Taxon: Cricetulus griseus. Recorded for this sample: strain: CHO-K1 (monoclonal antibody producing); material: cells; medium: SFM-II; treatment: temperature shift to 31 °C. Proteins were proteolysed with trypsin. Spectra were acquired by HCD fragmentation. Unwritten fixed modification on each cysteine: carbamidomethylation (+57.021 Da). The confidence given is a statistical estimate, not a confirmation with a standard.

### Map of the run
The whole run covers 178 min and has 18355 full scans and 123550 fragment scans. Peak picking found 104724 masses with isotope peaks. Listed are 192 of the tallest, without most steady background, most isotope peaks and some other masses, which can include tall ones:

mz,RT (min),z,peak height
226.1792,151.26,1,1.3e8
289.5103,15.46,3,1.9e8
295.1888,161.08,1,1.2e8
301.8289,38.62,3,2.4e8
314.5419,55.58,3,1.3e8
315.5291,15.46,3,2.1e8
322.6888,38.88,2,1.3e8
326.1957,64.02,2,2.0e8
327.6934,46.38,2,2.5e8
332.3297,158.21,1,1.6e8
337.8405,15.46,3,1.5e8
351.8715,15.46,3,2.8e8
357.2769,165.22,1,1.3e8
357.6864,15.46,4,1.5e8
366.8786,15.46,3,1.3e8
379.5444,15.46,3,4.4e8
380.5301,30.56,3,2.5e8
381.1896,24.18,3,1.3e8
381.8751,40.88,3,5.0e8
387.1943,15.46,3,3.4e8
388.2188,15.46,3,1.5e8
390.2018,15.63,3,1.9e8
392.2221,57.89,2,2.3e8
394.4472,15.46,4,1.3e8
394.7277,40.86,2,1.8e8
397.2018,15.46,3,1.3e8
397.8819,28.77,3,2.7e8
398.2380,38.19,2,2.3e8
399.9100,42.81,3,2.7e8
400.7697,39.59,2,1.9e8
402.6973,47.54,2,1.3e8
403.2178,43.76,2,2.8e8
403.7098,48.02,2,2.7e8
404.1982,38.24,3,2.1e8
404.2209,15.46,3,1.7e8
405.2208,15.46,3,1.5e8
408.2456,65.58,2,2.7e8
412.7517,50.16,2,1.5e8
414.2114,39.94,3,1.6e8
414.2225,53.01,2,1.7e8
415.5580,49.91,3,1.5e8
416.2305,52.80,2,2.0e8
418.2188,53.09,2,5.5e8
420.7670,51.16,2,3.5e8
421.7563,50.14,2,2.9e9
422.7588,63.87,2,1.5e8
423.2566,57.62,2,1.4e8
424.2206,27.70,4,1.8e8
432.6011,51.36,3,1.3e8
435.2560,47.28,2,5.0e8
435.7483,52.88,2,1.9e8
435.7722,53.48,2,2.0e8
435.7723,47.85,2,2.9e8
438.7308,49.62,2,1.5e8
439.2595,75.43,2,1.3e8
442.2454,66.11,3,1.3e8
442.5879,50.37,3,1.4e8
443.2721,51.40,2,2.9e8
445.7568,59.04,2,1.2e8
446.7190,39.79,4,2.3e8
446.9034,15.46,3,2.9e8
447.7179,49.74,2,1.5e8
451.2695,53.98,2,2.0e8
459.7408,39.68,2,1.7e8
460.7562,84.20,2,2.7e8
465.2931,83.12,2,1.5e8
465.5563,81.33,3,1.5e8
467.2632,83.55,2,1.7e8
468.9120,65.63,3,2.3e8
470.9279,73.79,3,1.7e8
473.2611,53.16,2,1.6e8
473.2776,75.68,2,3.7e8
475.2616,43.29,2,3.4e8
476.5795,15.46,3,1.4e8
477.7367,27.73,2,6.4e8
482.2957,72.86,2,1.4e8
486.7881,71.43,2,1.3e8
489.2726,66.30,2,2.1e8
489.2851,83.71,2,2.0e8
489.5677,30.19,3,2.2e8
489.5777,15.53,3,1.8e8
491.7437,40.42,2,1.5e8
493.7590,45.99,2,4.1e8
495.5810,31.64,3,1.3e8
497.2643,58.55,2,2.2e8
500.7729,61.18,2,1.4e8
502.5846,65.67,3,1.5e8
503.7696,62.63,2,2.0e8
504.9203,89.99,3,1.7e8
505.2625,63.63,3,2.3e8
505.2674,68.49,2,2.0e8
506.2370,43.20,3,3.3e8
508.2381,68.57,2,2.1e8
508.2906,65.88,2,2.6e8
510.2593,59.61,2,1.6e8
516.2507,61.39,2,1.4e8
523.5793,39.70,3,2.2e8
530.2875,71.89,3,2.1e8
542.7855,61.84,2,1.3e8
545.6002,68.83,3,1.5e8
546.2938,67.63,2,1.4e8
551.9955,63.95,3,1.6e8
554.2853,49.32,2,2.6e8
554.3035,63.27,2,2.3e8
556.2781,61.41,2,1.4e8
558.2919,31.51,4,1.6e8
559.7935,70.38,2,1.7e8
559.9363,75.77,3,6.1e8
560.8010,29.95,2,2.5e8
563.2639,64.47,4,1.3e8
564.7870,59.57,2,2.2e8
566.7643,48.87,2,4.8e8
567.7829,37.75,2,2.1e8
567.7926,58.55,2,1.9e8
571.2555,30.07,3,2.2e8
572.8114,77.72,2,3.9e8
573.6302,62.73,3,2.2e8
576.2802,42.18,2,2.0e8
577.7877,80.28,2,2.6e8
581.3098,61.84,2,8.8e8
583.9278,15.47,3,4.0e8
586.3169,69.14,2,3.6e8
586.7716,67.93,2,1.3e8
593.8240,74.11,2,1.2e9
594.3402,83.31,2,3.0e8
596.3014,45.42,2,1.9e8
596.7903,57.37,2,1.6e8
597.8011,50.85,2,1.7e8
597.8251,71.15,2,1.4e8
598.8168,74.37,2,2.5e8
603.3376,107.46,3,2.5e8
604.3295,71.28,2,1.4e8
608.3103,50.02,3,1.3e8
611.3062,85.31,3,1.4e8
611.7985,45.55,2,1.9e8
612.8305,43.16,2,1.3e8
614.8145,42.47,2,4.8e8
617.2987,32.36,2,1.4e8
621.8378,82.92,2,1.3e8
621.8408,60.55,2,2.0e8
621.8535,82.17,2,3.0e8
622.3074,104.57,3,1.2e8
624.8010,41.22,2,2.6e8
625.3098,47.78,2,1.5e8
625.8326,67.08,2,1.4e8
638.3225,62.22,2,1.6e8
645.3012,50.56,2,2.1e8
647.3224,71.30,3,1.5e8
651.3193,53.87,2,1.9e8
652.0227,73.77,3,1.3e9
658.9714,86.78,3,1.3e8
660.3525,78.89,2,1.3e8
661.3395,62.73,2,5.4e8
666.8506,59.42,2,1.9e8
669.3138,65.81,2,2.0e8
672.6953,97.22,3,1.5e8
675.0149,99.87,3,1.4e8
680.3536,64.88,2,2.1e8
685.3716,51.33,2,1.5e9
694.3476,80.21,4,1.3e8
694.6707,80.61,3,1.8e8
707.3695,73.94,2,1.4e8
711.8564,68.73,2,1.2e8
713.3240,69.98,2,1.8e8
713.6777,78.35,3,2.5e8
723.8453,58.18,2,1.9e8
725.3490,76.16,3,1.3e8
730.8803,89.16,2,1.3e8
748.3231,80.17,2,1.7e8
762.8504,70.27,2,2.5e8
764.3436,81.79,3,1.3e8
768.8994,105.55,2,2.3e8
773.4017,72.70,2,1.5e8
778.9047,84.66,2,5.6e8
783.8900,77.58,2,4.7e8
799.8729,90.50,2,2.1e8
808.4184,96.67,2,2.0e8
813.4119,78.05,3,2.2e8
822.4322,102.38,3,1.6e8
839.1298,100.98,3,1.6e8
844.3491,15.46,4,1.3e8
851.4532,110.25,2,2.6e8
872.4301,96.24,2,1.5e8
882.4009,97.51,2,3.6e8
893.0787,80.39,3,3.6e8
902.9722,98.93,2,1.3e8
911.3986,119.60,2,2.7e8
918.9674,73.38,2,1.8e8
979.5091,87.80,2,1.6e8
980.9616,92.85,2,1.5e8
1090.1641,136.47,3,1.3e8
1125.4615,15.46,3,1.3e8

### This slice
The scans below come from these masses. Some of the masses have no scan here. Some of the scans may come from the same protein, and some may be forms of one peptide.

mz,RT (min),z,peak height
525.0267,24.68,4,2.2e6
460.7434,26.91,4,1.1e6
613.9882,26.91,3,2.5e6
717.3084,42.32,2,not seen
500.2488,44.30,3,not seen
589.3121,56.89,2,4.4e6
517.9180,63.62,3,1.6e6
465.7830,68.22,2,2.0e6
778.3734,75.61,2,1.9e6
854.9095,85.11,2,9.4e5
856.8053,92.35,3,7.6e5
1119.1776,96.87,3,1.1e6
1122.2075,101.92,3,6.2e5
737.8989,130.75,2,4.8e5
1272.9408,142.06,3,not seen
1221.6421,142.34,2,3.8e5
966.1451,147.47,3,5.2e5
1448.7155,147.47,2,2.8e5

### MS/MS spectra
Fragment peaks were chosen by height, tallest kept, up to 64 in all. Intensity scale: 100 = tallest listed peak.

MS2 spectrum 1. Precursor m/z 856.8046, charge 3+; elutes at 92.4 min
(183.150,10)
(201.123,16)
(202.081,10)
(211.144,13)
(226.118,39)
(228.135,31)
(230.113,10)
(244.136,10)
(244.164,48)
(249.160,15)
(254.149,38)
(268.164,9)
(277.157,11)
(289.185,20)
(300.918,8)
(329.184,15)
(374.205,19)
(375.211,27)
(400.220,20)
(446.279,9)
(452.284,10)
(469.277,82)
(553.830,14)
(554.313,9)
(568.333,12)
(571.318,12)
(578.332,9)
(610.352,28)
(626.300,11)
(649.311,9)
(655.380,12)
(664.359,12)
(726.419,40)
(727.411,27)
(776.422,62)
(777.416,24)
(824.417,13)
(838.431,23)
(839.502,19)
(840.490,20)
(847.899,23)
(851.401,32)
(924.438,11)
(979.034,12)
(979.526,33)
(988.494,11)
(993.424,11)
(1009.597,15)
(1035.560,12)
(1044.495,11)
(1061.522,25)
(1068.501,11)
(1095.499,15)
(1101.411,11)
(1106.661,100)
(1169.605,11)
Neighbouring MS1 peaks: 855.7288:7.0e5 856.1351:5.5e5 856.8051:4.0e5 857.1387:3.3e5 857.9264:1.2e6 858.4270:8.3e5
Explained peaks:
| m/z | ion |
|---|---|
| 244.16 | y(2) +PK |
| 469.28 | y(4) +PQ |
| 655.38 | y(6) +SV |
| 726.42 | y(7) +A |
| 839.50 | y(8) +L |
| 1009.60 | y(10) +GL |
| 1106.66 | y(11) +P |
| 553.83 | y(11)^2 |
| 979.03 | y(20)^2 |
| 1035.56 | y(21)^2 +L |
| 400.22 | b(4) |
| 610.35 | b(6) +PL |
| 254.15 | b(3)-H2O |
| 226.12 | int(AGP) |
| 268.16 | int(PGL) |
| 329.18 | int(TVQ) |
| 452.28 | int(PGLLA) |
| 578.33 | int(PLPQAA) |
Possible identities:
- ATVQPLPQAAGPSNQPGLLASVPQPK via the M+2 peak, probability 0.85
- other, probability 0.15
Source protein: AP2-associated protein kinase 1 (Aak1, A0A9J7GFS3)

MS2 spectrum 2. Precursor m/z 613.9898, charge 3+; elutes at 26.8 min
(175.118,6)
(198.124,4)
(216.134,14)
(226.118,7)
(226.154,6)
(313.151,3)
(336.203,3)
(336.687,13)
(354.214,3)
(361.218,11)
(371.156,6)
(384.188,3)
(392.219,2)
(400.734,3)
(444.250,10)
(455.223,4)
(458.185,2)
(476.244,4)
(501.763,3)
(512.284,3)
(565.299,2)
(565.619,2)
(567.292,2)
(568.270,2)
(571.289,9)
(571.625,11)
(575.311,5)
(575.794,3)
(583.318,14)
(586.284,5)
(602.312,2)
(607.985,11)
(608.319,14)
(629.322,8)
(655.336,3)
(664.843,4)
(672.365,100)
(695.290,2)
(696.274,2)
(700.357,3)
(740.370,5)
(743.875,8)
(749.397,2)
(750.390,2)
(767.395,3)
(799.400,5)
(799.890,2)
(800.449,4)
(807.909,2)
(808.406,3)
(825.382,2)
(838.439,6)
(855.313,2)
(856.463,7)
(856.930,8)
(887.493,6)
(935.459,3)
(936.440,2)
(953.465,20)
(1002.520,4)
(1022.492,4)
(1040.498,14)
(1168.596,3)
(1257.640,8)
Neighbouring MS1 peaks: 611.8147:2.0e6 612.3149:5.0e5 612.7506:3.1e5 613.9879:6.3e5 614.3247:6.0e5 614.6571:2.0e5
Explained peaks:
| m/z | ion |
|---|---|
| 175.12 | y(1) +R |
| 361.22 | y(3) +VS |
| 476.24 | y(4) +D |
| 575.31 | y(5) +V |
| 672.37 | y(6) +P |
| 336.69 | y(6)^2 |
| 400.73 | y(7)^2 +K |
| 887.49 | y(8) +S |
| 444.25 | y(8)^2 |
| 1002.52 | y(9) +D |
| 501.76 | y(9)^2 |
| 1257.64 | y(12) +PSA |
| 629.32 | y(12)^2 |
| 664.84 | y(13)^2 +A |
| 700.36 | y(14)^2 +A |
| 743.88 | y(15)^2 +S |
| 807.91 | y(16)^2 +Q |
| 571.29 | y(17)^3 +P |
| 226.15 | b(2) +KP |
| 354.21 | b(3) +Q |
| 512.28 | b(5) +SA |
| 583.32 | b(6) +A |
| 838.44 | b(9) +PSA |
| 953.47 | b(10) +D |
| 1040.50 | b(11) +S |
| 1168.60 | b(12) +K |
| 740.37 | b(15)^2 +PVD |
| 655.34 | y(6)-NH3 |
| 392.22 | y(7)-NH3^2 |
| 336.20 | b(3)-H2O |
| 749.40 | b(8)-H2O |
| 935.46 | b(10)-H2O |
| 936.44 | b(10)-NH3 |
| 1022.49 | b(11)-H2O |
| 575.79 | b(12)-H2O^2 |
| 607.99 | precursor-H2O^3 |
| 608.32 | precursor-NH3^3 |
| 198.12 | int(PQ-CO) |
| 216.13 | int(SK) |
| 226.12 | int(PQ) |
| 313.15 | int(PQS) |
| 371.16 | int(PSAD) |
| 384.19 | int(PQSA) |
| 455.22 | int(PQSAA) |
| 458.19 | int(PSADS) |
| 586.28 | int(PSADSK) |
| 571.63 | y(17)^3+i |
| 808.41 | y(16)^2+i |
Possible identities:
- KPQSAAPSADSKPVDVSR, probability 0.99
Source protein: a variant or close relative of Aminoacyl tRNA synthase complex-interacting multifunctional protein 1 (AIMP1, O54873)

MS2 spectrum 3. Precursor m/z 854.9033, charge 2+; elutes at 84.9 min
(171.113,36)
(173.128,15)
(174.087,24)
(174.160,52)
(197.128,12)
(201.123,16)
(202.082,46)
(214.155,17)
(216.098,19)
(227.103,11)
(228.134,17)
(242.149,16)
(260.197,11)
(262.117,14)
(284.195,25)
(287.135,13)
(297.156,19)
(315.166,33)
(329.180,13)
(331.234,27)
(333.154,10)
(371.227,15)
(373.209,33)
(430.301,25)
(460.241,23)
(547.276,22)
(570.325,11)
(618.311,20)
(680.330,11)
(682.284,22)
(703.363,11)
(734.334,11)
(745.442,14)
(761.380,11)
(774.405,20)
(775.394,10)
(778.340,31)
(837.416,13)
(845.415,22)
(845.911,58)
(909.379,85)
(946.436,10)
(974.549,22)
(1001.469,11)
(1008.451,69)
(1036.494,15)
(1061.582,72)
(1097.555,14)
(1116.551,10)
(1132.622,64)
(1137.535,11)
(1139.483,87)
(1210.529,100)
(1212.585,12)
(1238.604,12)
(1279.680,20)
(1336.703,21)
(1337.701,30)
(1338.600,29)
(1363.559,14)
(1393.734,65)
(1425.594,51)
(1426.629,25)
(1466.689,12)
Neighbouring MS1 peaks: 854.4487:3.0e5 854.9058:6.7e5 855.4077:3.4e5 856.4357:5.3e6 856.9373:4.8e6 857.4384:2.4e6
Explained peaks:
| m/z | ion |
|---|---|
| 373.21 | y(3) +PEK |
| 460.24 | y(4) +S |
| 547.28 | y(5) +S |
| 618.31 | y(6) +A |
| 778.34 | y(7) +C |
| 909.38 | y(8) +M |
| 1008.45 | y(9) +V |
| 1139.48 | y(10) +M |
| 1210.53 | y(11) +A |
| 1338.60 | y(12) +Q |
| 171.11 | b(2) +GI |
| 284.20 | b(3) +L |
| 371.23 | b(4) +S |
| 570.33 | b(6) +QA |
| 845.91 | precursor-H2O^2 |
| 173.13 | int(LS-CO) |
| 201.12 | int(LS) |
| 216.10 | int(SQ) |
| 227.10 | int(PE) |
| 287.14 | int(SQA) |
| 329.18 | int(LSQ) |
Possible identities:
- GILSQAMVMCASSPEK, probability 0.99
Source protein: Aminoacyl tRNA synthase complex-interacting multifunctional protein 1 (AIMP1, O54873)

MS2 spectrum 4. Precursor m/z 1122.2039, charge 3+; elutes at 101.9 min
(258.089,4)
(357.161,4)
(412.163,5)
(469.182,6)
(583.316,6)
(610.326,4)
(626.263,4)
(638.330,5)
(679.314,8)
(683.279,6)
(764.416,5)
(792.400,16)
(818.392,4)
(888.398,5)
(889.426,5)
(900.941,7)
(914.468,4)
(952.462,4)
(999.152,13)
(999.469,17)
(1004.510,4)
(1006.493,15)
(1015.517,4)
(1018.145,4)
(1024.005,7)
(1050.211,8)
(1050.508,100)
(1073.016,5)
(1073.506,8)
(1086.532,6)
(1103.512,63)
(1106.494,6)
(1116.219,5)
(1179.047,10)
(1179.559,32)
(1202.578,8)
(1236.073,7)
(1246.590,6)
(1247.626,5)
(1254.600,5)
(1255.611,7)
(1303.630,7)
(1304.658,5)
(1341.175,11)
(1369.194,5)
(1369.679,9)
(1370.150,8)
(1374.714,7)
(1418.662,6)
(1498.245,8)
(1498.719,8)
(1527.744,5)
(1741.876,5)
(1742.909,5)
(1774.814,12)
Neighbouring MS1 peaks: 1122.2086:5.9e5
Explained peaks:
| m/z | ion |
|---|---|
| 818.39 | y(7) |
| 1103.51 | y(10) +PTS |
| 1202.58 | y(11) +V |
| 1303.63 | y(12) +T |
| 1418.66 | y(13) +D |
| 1774.81 | y(16) +PCV |
| 1073.02 | y(19)^2 +LEK |
| 1179.05 | y(21)^2 +PD |
| 1369.19 | y(25)^2 |
| 626.26 | b(6) |
| 683.28 | b(7) +G |
| 1006.49 | b(10) +PLL |
| 888.40 | y(8)-NH3 |
| 357.16 | int(PCV) |
| 412.16 | int(PGPC) |
| 638.33 | int(PCGPLL) |
Possible identities:
- VDPGPCGPLLPDLEKPCVDTVPTSPMQTADR via the M+2 peak, probability 0.90
Source protein: Actin, cytoplasmic 1 (H671_8g19562, A0A061HWQ2)

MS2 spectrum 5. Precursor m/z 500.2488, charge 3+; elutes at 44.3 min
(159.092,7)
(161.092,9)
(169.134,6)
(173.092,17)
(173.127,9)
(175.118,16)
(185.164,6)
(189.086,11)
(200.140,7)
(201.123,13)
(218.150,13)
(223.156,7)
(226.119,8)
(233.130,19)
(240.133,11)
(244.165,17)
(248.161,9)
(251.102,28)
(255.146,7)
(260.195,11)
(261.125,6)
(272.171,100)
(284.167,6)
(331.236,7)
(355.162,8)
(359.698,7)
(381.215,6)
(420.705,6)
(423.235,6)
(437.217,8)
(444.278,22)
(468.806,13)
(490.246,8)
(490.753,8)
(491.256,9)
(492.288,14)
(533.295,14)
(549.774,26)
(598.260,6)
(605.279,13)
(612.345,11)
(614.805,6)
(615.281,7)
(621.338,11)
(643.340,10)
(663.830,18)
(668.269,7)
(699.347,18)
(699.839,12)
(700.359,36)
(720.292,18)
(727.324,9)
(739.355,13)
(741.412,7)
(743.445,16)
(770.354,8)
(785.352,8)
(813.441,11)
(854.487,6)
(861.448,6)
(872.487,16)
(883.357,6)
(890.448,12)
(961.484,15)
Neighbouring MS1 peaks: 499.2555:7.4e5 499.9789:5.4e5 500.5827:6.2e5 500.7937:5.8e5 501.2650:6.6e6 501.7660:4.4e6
Explained peaks:
| m/z | ion |
|---|---|
| 218.15 | y(2) +AK |
| 331.24 | y(3) +L |
| 890.45 | y(8) |
| 961.48 | y(9) +A |
| 549.77 | y(10)^2 +H |
| 663.83 | y(12)^2 +VE |
| 699.35 | y(13)^2 +A |
| 173.09 | b(2) +TA |
| 200.14 | y(2)-H2O |
| 201.12 | y(2)-NH3 |
| 437.22 | y(8)-NH3^2 |
| 244.17 | a(3) |
Possible identities:
- TAVEHASDEDILAK, probability 0.99
Source protein: Lipopolysaccharide-responsive and beige-like anchor protein (Lrba, A0A9J7F2H9)

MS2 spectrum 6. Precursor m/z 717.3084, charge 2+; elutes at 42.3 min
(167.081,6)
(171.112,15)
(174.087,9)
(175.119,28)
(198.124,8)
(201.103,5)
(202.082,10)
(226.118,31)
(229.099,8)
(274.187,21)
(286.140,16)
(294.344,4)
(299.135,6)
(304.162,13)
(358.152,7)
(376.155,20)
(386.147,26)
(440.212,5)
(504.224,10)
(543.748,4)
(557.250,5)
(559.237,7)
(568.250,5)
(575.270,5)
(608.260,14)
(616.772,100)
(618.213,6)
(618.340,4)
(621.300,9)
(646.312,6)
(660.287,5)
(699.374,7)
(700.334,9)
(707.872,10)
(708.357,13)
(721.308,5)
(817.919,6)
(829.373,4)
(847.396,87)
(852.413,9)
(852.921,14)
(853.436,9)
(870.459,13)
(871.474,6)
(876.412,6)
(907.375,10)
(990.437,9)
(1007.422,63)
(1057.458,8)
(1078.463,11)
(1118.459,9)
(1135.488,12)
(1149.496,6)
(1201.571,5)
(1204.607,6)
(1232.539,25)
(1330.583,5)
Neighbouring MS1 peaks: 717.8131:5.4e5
Explained peaks:
| m/z | ion |
|---|---|
| 175.12 | y(1) +R |
| 274.19 | y(2) +V |
| 621.30 | y(5) +SME |
| 847.40 | y(7) +PE |
| 1007.42 | y(8) +C |
| 504.22 | y(8)^2 |
| 1135.49 | y(9) +Q |
| 568.25 | y(9)^2 |
| 1232.54 | y(10) +P |
| 616.77 | y(10)^2 |
| 660.29 | y(11)^2 +S |
| 202.08 | b(2) +NS |
| 299.14 | b(3) +P |
| 1118.46 | y(9)-NH3 |
| 559.24 | y(9)-H2O^2 |
| 608.26 | y(10)-NH3^2 |
| 174.09 | a(2) |
| 198.12 | int(PQ-CO) |
| 226.12 | int(PQ) |
| 386.15 | int(PQC) |
Possible identities:
- NSPQCPESMEVR, probability 0.99
Source protein: Lipopolysaccharide-responsive and beige-like anchor protein (Lrba, A0A9J7F2H9)

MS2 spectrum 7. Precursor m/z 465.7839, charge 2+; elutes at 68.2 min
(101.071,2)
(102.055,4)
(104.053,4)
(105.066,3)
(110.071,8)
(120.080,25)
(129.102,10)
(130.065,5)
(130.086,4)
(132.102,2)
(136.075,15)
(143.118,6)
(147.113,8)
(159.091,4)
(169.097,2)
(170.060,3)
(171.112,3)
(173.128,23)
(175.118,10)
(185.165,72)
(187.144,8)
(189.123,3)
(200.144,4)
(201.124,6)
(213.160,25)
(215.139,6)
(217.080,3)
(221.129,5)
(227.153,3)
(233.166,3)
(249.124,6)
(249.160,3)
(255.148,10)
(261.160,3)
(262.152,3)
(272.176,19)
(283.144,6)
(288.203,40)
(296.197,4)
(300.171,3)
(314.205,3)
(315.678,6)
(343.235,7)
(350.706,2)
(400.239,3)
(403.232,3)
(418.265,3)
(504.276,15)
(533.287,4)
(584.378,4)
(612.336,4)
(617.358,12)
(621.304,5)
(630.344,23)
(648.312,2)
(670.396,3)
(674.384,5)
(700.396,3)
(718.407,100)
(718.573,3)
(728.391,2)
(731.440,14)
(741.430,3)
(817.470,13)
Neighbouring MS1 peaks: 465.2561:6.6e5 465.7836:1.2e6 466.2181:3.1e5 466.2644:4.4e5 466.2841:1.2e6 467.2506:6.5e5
Explained peaks:
| m/z | ion |
|---|---|
| 175.12 | y(1) +R |
| 288.20 | y(2) +L |
| 403.23 | y(3) +D |
| 504.28 | y(4) +T |
| 617.36 | y(5) +I |
| 718.41 | y(6) +T |
| 817.47 | y(7) +V |
| 213.16 | b(2) +IV |
| 314.21 | b(3) +T |
| 700.40 | y(6)-H2O |
| 350.71 | y(6)-H2O^2 |
| 400.24 | y(7)-H2O^2 |
| 296.20 | b(3)-H2O |
| 185.17 | a(2) |
| 173.13 | int(VT-CO) |
| 187.14 | int(TI-CO) |
| 201.12 | int(VT) |
| 215.14 | int(TI) |
| 217.08 | int(TD) |
Possible identities:
- IVTITDLR, probability 0.99
Source protein: Actin, cytoplasmic 1 (H671_8g19562, A0A061HWQ2)

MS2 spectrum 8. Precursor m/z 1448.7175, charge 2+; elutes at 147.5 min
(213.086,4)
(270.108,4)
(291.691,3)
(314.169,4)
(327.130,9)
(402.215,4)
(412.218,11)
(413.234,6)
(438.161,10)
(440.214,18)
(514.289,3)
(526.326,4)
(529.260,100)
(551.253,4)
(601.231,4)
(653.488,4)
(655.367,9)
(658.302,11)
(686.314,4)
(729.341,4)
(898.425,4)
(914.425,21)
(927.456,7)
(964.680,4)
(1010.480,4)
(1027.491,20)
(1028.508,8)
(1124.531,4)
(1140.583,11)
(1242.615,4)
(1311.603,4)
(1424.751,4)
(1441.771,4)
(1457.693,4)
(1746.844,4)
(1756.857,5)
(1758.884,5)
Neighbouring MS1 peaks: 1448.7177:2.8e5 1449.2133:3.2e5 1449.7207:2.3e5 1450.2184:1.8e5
Explained peaks:
| m/z | ion |
|---|---|
| 529.26 | y(6) |
| 658.30 | y(7) +E |
| 729.34 | y(8) +A |
| 914.43 | y(10) +GQ |
| 413.23 | b(4) |
| 526.33 | b(5) +L |
| 655.37 | b(6) +E |
| 1027.49 | b(9) +ENE |
| 1140.58 | b(10) +L |
| 1756.86 | b(16) |
| 1010.48 | b(9)-NH3 |
| 213.09 | int(PD) |
| 270.11 | int(PDG) |
| 314.17 | int(EAL) |
| 327.13 | int(PDGG) |
| 440.21 | int(PDGGL) |
Possible identities:
- LVEALEENELTSLAEDLLGQAEPDGGLA, probability 0.90
Source protein: Tumor necrosis factor receptor type 1-associated DEATH domain protein (Tradd, A0A061I729)

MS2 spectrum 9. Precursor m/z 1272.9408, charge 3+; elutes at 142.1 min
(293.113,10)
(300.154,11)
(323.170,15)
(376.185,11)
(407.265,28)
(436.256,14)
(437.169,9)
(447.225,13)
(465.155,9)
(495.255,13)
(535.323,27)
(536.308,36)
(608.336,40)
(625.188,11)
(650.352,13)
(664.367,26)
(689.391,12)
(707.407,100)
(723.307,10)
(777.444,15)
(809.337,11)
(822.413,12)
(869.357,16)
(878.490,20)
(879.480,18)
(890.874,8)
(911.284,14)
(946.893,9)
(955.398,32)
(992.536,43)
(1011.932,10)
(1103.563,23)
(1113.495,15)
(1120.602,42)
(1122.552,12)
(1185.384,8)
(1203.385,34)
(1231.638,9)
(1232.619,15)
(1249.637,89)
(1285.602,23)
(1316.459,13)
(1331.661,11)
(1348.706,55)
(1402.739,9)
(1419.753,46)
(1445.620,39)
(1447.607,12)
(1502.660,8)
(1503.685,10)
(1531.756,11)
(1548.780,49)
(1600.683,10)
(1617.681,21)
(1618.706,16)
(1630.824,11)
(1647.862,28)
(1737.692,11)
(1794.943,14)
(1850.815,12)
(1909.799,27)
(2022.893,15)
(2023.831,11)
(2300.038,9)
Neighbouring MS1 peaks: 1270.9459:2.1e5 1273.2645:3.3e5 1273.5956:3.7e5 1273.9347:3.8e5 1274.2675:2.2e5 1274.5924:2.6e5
Explained peaks:
| m/z | ion |
|---|---|
| 407.27 | y(3) +FLK |
| 536.31 | y(4) +E |
| 664.37 | y(5) +Q |
| 777.44 | y(6) +L |
| 878.49 | y(7) +T |
| 992.54 | y(8) +N |
| 1120.60 | y(9) +Q |
| 1249.64 | y(10) +E |
| 1348.71 | y(11) +V |
| 1419.75 | y(12) +A |
| 1548.78 | y(13) +E |
| 1647.86 | y(14) +V |
| 1794.94 | y(15) +F |
| 495.26 | b(5) |
| 608.34 | b(6) +I |
| 707.41 | b(7) +V |
| 1122.55 | b(11) |
| 1285.60 | b(12) +Y |
| 1445.62 | b(13) +C |
| 1502.66 | b(14) +G |
| 1617.68 | b(15) +D |
| 1909.80 | b(17) +YE |
| 2022.89 | b(18) +L |
| 1103.56 | y(9)-NH3 |
| 1231.64 | y(10)-H2O |
| 1232.62 | y(10)-NH3 |
| 1331.66 | y(11)-NH3 |
| 1402.74 | y(12)-NH3 |
| 1531.76 | y(13)-NH3 |
| 1630.82 | y(14)-NH3 |
| 689.39 | b(7)-H2O |
| 1600.68 | b(15)-NH3 |
| 293.11 | int(YE) |
| 300.15 | int(VEA) |
| 323.17 | int(PPQ) |
| 376.19 | int(FVE) |
| 436.26 | int(PPQI) |
| 447.23 | int(FVEA) |
| 535.32 | int(PPQIV) |
| 650.35 | int(PPQIVN[Deamidated]) |
Possible identities:
- ATPPQIVN[Deamidated]GDQYCGDYELFVEAVEQNTLQEFLK, probability 0.85
- ATPPQIVNGDQ[Deamidated]YCGDYELFVEAVEQNTLQEFLK, probability 0.15
These differ only in where the modification sits.
Source protein: SH3 domain-binding glutamic acid-rich-like protein (Sh3bgrl3, G3I3D5)

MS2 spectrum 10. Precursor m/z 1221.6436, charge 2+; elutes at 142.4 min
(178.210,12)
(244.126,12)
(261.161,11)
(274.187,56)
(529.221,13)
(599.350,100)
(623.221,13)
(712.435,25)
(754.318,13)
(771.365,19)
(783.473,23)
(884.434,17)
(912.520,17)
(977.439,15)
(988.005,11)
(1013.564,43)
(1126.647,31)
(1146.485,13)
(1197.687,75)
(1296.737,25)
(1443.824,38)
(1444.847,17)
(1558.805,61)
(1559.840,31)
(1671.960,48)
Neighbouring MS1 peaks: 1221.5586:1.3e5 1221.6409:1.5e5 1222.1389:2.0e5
Explained peaks:
| m/z | ion |
|---|---|
| 274.19 | y(2) +VR |
| 599.35 | y(5) +PLD |
| 712.44 | y(6) +L |
| 783.47 | y(7) +A |
| 912.52 | y(8) +E |
| 1013.56 | y(9) +T |
| 1126.65 | y(10) +L |
| 1197.69 | y(11) +A |
| 1296.74 | y(12) +V |
| 1443.82 | y(13) +F |
| 529.22 | b(5) |
| 884.43 | b(8) +ELL |
| 754.32 | b(7)-NH3 |
Possible identities:
- GLNEDELLDFVALTEALPLDVR, probability 0.99
Source protein: Molybdenum cofactor biosynthesis protein 1 (Mocs1, A0A8C2MQC8)

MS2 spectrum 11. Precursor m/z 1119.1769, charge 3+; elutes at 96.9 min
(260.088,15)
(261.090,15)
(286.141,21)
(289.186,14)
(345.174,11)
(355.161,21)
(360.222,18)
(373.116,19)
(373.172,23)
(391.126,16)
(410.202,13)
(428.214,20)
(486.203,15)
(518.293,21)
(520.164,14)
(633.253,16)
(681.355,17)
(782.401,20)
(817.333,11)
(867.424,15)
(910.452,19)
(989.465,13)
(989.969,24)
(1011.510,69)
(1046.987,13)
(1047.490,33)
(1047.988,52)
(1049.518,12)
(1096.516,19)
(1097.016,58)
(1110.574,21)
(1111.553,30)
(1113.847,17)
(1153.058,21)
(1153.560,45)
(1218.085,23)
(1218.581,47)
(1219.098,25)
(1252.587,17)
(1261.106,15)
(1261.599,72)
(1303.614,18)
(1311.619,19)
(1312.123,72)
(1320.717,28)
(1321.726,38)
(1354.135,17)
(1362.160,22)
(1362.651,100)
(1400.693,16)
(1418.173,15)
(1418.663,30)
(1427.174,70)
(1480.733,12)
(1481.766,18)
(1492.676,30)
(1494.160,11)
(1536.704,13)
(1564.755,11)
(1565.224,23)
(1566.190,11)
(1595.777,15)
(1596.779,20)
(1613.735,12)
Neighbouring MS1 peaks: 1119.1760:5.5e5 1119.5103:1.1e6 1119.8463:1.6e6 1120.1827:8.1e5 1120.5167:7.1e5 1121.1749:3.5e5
Explained peaks:
| m/z | ion |
|---|---|
| 289.19 | y(3) +AAK |
| 360.22 | y(4) +A |
| 518.29 | y(6) +GT |
| 681.36 | y(7) +Y |
| 782.40 | y(8) +T |
| 910.45 | y(9) +Q |
| 1011.51 | y(10) +T |
| 1110.57 | y(11) +V |
| 1320.72 | y(13) +PL |
| 1480.73 | y(14) +C |
| 1595.78 | y(15) +D |
| 989.47 | y(19)^2 |
| 1046.99 | y(20)^2 +D |
| 1096.52 | y(21)^2 +V |
| 1153.06 | y(22)^2 +I |
| 1261.11 | y(24)^2 +SE |
| 1311.62 | y(25)^2 +T |
| 1362.16 | y(26)^2 +T |
| 286.14 | b(3) +LDG |
| 373.17 | b(4) +S |
| 633.25 | b(6) +ME |
| 1252.59 | y(24)-NH3^2 |
| 1418.17 | y(27)-NH3^2 |
| 355.16 | b(4)-H2O |
| 486.20 | b(5)-H2O |
| 817.33 | b(8)-H2O |
| 345.17 | a(4) |
| 260.09 | int(DGS) |
| 373.12 | int(DCP) |
| 391.13 | int(DGSM) |
| 989.97 | y(19)^2+i |
| 1153.56 | y(22)^2+i |
| 1321.73 | y(13)+i |
| 1418.66 | y(27)-NH3^2+i |
| 1596.78 | y(15)+i |
Possible identities:
- LDGSMETTSEIVDSASHDCPLVTQTYGTAAAK, probability 0.99
Source protein: WD repeat domain phosphoinositide-interacting protein 2 (Wipi2, G3GVD7)

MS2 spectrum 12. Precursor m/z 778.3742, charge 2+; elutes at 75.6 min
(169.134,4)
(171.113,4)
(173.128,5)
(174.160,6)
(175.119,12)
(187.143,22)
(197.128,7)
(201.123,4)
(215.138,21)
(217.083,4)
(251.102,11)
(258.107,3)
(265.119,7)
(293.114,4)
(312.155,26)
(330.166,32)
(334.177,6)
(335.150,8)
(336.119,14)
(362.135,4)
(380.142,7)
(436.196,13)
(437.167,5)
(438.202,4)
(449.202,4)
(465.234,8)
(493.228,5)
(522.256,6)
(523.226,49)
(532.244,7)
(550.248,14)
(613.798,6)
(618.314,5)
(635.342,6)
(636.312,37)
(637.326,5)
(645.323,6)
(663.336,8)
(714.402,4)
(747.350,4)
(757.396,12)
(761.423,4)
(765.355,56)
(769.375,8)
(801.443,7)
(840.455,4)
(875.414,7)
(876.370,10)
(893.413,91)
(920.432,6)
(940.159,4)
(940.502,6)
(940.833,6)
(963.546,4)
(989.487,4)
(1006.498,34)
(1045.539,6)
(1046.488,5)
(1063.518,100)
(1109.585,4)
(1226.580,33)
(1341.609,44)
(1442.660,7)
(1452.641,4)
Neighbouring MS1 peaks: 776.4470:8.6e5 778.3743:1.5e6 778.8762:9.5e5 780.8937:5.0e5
Explained peaks:
| m/z | ion |
|---|---|
| 175.12 | y(1) +R |
| 335.15 | y(2) +C |
| 436.20 | y(3) +T |
| 523.23 | y(4) +S |
| 636.31 | y(5) +I |
| 765.36 | y(6) +E |
| 893.41 | y(7) +Q |
| 1006.50 | y(8) +L |
| 1063.52 | y(9) +G |
| 1226.58 | y(10) +Y |
| 613.80 | y(10)^2 |
| 1341.61 | y(11) +D |
| 1442.66 | y(12) +T |
| 215.14 | b(2) +LT |
| 330.17 | b(3) +D |
| 493.23 | b(4) +Y |
| 550.25 | b(5) +G |
| 663.34 | b(6) +L |
| 920.43 | b(8) +QE |
| 747.35 | y(6)-H2O |
| 438.20 | y(7)-H2O^2 |
| 1046.49 | y(9)-NH3 |
| 197.13 | b(2)-H2O |
| 312.16 | b(3)-H2O |
| 532.24 | b(5)-H2O |
| 645.32 | b(6)-H2O |
| 187.14 | a(2) |
| 465.23 | a(4) |
| 522.26 | a(5) |
| 635.34 | a(6) |
| 769.38 | precursor-H2O^2 |
| 171.11 | int(GL) |
| 173.13 | int(IS-CO) |
| 201.12 | int(IS) |
| 217.08 | int(TD) |
| 258.11 | int(QE) |
| 334.18 | int(YGL) |
| 336.12 | int(DYG) |
| 362.14 | int(TDY-H2O) |
| 380.14 | int(TDY) |
| 437.17 | int(TDYG) |
| 449.20 | int(DYGL) |
Possible identities:
- LTDYGLQEISTCR, probability 0.99
Source protein: Actin, cytoplasmic 1 (H671_8g19562, A0A061HWQ2)

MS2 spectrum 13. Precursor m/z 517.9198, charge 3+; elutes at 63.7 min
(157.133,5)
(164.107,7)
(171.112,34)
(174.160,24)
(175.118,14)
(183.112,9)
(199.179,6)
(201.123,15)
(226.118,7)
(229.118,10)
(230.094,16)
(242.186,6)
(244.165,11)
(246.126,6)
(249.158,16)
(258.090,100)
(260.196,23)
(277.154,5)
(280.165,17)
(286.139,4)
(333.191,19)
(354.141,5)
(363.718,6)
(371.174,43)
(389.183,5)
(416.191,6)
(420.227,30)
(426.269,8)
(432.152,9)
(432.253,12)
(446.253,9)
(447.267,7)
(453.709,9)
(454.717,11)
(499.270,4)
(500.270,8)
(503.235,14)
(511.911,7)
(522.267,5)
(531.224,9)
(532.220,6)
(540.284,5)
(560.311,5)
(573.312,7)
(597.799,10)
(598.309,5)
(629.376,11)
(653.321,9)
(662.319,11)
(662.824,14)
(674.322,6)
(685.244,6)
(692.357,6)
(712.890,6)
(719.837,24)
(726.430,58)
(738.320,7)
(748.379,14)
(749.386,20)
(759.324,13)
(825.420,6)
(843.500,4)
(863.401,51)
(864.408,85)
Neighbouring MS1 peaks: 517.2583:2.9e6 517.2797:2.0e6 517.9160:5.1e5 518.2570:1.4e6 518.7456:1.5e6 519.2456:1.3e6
Explained peaks:
| m/z | ion |
|---|---|
| 175.12 | y(1) +R |
| 629.38 | y(5) |
| 726.43 | y(6) +P |
| 363.72 | y(6)^2 |
| 432.25 | y(7)^2 +H |
| 540.28 | y(9)^2 +SE |
| 597.80 | y(10)^2 +D |
| 662.32 | y(11)^2 +E |
| 719.84 | y(12)^2 +D |
| 229.12 | b(2) +LD |
| 653.32 | y(11)-H2O^2 |
| 201.12 | a(2) |
| 511.91 | precursor-H2O^3 |
| 354.14 | int(SEH) |
| 662.82 | y(11)^2+i |
Possible identities:
- LDEDSEHPPMILR, probability 0.99
Source protein: WD repeat domain phosphoinositide-interacting protein 2 (Wipi2, G3GVD7)

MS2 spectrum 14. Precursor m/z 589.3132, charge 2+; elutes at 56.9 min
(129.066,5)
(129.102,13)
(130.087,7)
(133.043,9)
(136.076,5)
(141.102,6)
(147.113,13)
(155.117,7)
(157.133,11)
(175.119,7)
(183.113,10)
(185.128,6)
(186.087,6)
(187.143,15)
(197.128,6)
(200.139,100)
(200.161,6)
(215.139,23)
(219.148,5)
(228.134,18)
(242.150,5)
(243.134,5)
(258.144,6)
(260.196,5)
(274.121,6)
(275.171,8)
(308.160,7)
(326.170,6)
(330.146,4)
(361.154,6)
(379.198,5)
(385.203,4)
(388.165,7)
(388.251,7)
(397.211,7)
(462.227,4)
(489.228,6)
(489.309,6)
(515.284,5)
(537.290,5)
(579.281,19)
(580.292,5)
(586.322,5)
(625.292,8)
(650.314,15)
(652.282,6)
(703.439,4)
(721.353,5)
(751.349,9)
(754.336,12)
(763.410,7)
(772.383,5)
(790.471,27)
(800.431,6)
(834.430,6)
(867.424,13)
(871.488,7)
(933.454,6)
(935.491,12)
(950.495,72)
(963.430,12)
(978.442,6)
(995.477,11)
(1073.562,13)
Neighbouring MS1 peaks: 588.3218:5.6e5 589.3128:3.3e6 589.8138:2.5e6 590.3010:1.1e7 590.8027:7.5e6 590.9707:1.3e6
Explained peaks:
| m/z | ion |
|---|---|
| 147.11 | y(1) +K |
| 275.17 | y(2) +Q |
| 388.25 | y(3) +I |
| 489.31 | y(4) +T |
| 703.44 | y(6) +LT |
| 790.47 | y(7) +S |
| 950.50 | y(8) +C |
| 228.13 | b(2) +NI |
| 388.17 | b(3) +C |
| 129.10 | y(1)-H2O |
| 130.09 | y(1)-NH3 |
| 258.14 | y(2)-NH3 |
| 200.14 | a(2) |
| 187.14 | int(LT-CO) |
| 197.13 | int(LT-H2O) |
| 215.14 | int(LT) |
| 242.15 | int(IQ) |
| 274.12 | int(IC) |
| 361.15 | int(ICS) |
| 133.04 | imm(C(cam)) |
Possible identities:
- NICSLTTIQK, probability 0.95
Source protein: WD repeat domain phosphoinositide-interacting protein 2 (Wipi2, G3GVD7)
Further peaks fit a co-eluting peptide: AIQLEYSEAR/2 at m/z 590.30, with y(1) 175.12, b(2) 185.13, y(4) 462.23, y(5) 625.29, y(6) 754.34, y(7) 867.42, y(8) 995.48

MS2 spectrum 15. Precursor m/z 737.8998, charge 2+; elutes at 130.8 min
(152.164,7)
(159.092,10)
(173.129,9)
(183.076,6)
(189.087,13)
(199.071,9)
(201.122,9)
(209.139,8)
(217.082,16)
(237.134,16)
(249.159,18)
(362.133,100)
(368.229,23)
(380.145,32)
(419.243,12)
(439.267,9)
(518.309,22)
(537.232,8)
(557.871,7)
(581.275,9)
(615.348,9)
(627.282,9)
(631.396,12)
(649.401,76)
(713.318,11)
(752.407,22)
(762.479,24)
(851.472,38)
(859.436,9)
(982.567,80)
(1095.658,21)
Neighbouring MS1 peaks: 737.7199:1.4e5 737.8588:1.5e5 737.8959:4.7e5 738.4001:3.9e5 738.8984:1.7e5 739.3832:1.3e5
Explained peaks:
| m/z | ion |
|---|---|
| 368.23 | y(3) +HVL |
| 439.27 | y(4) +A |
| 649.40 | y(6) +PL |
| 762.48 | y(7) +L |
| 982.57 | y(9) +GY |
| 1095.66 | y(10) +I |
| 217.08 | b(2) +DT |
| 380.15 | b(3) +Y |
| 713.32 | b(6) +IGY |
| 199.07 | b(2)-H2O |
| 362.13 | b(3)-H2O |
| 189.09 | a(2) |
| 209.14 | int(HV-CO) |
| 237.13 | int(HV) |
| 419.24 | int(PLAH) |
| 518.31 | int(PLAHV) |
Possible identities:
- DTYIGYLPLAHVL, probability 0.99
Source protein: long-chain-fatty-acid--CoA ligase (LOC100772169, A0A8C2M8S7)

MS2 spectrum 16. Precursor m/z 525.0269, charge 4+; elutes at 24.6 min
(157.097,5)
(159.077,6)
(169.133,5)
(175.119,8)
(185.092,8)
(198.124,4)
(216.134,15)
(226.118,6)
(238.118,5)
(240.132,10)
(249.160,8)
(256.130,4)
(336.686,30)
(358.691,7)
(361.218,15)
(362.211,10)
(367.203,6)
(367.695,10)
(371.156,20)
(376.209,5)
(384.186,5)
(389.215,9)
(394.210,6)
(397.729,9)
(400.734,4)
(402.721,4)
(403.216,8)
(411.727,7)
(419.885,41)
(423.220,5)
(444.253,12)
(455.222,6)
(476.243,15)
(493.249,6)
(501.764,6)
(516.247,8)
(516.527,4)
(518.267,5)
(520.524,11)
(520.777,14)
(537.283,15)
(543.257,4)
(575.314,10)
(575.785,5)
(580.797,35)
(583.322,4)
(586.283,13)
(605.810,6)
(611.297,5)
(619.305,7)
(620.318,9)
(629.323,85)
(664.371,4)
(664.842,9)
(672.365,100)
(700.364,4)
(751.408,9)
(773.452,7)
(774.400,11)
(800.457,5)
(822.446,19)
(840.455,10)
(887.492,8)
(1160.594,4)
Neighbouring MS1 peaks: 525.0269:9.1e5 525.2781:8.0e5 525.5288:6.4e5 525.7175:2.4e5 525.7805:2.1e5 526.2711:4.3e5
Against scan 2, this peptide measures about 257.13 Da heavier. Shared peaks include that scan's y(6)^2, y(7)^2, y(8), y(8)^2, y(9)^2, y(12)^2, y(13)^2 and y(14)^2. Moved by the same mass: scan 2's b(6) to 840.46 (b(8) here).
Explained peaks:
| m/z | ion |
|---|---|
| 175.12 | y(1) +R |
| 361.22 | y(3) +VS |
| 476.24 | y(4) +D |
| 575.31 | y(5) +V |
| 672.37 | y(6) +P |
| 336.69 | y(6)^2 |
| 800.46 | y(7) +K |
| 400.73 | y(7)^2 |
| 887.49 | y(8) +S |
| 444.25 | y(8)^2 |
| 501.76 | y(9)^2 +D |
| 537.28 | y(10)^2 +A |
| 1160.59 | y(11) +S |
| 580.80 | y(11)^2 |
| 629.32 | y(12)^2 +P |
| 419.89 | y(12)^3 |
| 664.84 | y(13)^2 +A |
| 700.36 | y(14)^2 +A |
| 840.46 | b(8) |
| 605.81 | b(12)^2 |
| 493.25 | y(9)-NH3^2 |
| 620.32 | y(12)-H2O^2 |
| 240.13 | b(2)-H2O |
| 751.41 | b(7)-H2O |
| 376.21 | b(7)-H2O^2 |
| 822.45 | b(8)-H2O |
| 411.73 | b(8)-H2O^2 |
| 520.52 | precursor-H2O^4 |
| 157.10 | int(PS-CO) |
| 159.08 | int(SA) |
| 185.09 | int(PS) |
| 198.12 | int(PQ-CO) |
| 216.13 | int(SK) |
| 226.12 | int(PQ) |
| 238.12 | int(APS-H2O) |
| 256.13 | int(APS) |
| 371.16 | int(PSAD) |
| 384.19 | int(PQSA) |
| 455.22 | int(PQSAA) |
| 586.28 | int(PSADSK) |
| 520.78 | precursor-H2O^4+i |
Possible identities:
- EKKPQSAAPSADSKPVDVSR, probability 0.99
Source protein: a variant or close relative of Aminoacyl tRNA synthase complex-interacting multifunctional protein 1 (AIMP1, O54873)

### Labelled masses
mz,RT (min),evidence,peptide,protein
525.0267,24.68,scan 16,EKKPQSAAPSADSKPVDVSR,a variant or close relative of AIMP1
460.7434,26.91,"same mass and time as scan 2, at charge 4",KPQSAAPSADSKPVDVSR,a variant or close relative of AIMP1
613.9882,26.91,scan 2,KPQSAAPSADSKPVDVSR,a variant or close relative of AIMP1
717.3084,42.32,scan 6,NSPQCPESMEVR,Lrba
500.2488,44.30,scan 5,TAVEHASDEDILAK,Lrba
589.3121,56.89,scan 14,NICSLTTIQK,Wipi2
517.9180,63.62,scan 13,LDEDSEHPPMILR,Wipi2
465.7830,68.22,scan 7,IVTITDLR,"Actin, cytoplasmic 1 (A0A061HWQ2)"
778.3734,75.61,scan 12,LTDYGLQEISTCR,"Actin, cytoplasmic 1 (A0A061HWQ2)"
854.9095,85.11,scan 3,GILSQAMVMCASSPEK,AIMP1
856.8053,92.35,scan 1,ATVQPLPQAAGPSNQPGLLASVPQPK via the M+2 peak,Aak1
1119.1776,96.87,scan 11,LDGSMETTSEIVDSASHDCPLVTQTYGTAAAK,Wipi2
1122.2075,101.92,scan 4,VDPGPCGPLLPDLEKPCVDTVPTSPMQTADR via the M+2 peak,"Actin, cytoplasmic 1 (A0A061HWQ2)"
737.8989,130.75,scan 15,DTYIGYLPLAHVL,long-chain-fatty-acid--CoA ligase (A0A8C2M8S7)
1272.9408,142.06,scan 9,ATPPQIVN[Deamidated]GDQYCGDYELFVEAVEQNTLQEFLK (site uncertain),Sh3bgrl3
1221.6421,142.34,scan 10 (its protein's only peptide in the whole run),GLNEDELLDFVALTEALPLDVR,Mocs1 (rests on one peptide)
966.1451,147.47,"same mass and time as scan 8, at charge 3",LVEALEENELTSLAEDLLGQAEPDGGLA,Tradd
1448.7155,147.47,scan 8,LVEALEENELTSLAEDLLGQAEPDGGLA,Tradd

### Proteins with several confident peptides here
- Scans 2, 3 and 16: 3 peptides of Aminoacyl tRNA synthase complex-interacting multifunctional protein 1 (AIMP1, O54873) or of its close relatives.
- Scans 4, 7 and 12: 3 peptides of Actin, cytoplasmic 1 (H671_8g19562, A0A061HWQ2). These scans cover residues 242-272, 430-442 and 468-475 of its 870 residues.
- Scans 5 and 6: 2 peptides of Lipopolysaccharide-responsive and beige-like anchor protein (Lrba, A0A9J7F2H9). These scans cover residues 828-839 and 2016-2029 of its 2862 residues.
- Scans 11, 13 and 14: 3 peptides of WD repeat domain phosphoinositide-interacting protein 2 (Wipi2, G3GVD7). These scans cover residues 314-323, 357-388 and 431-443 of its 445 residues.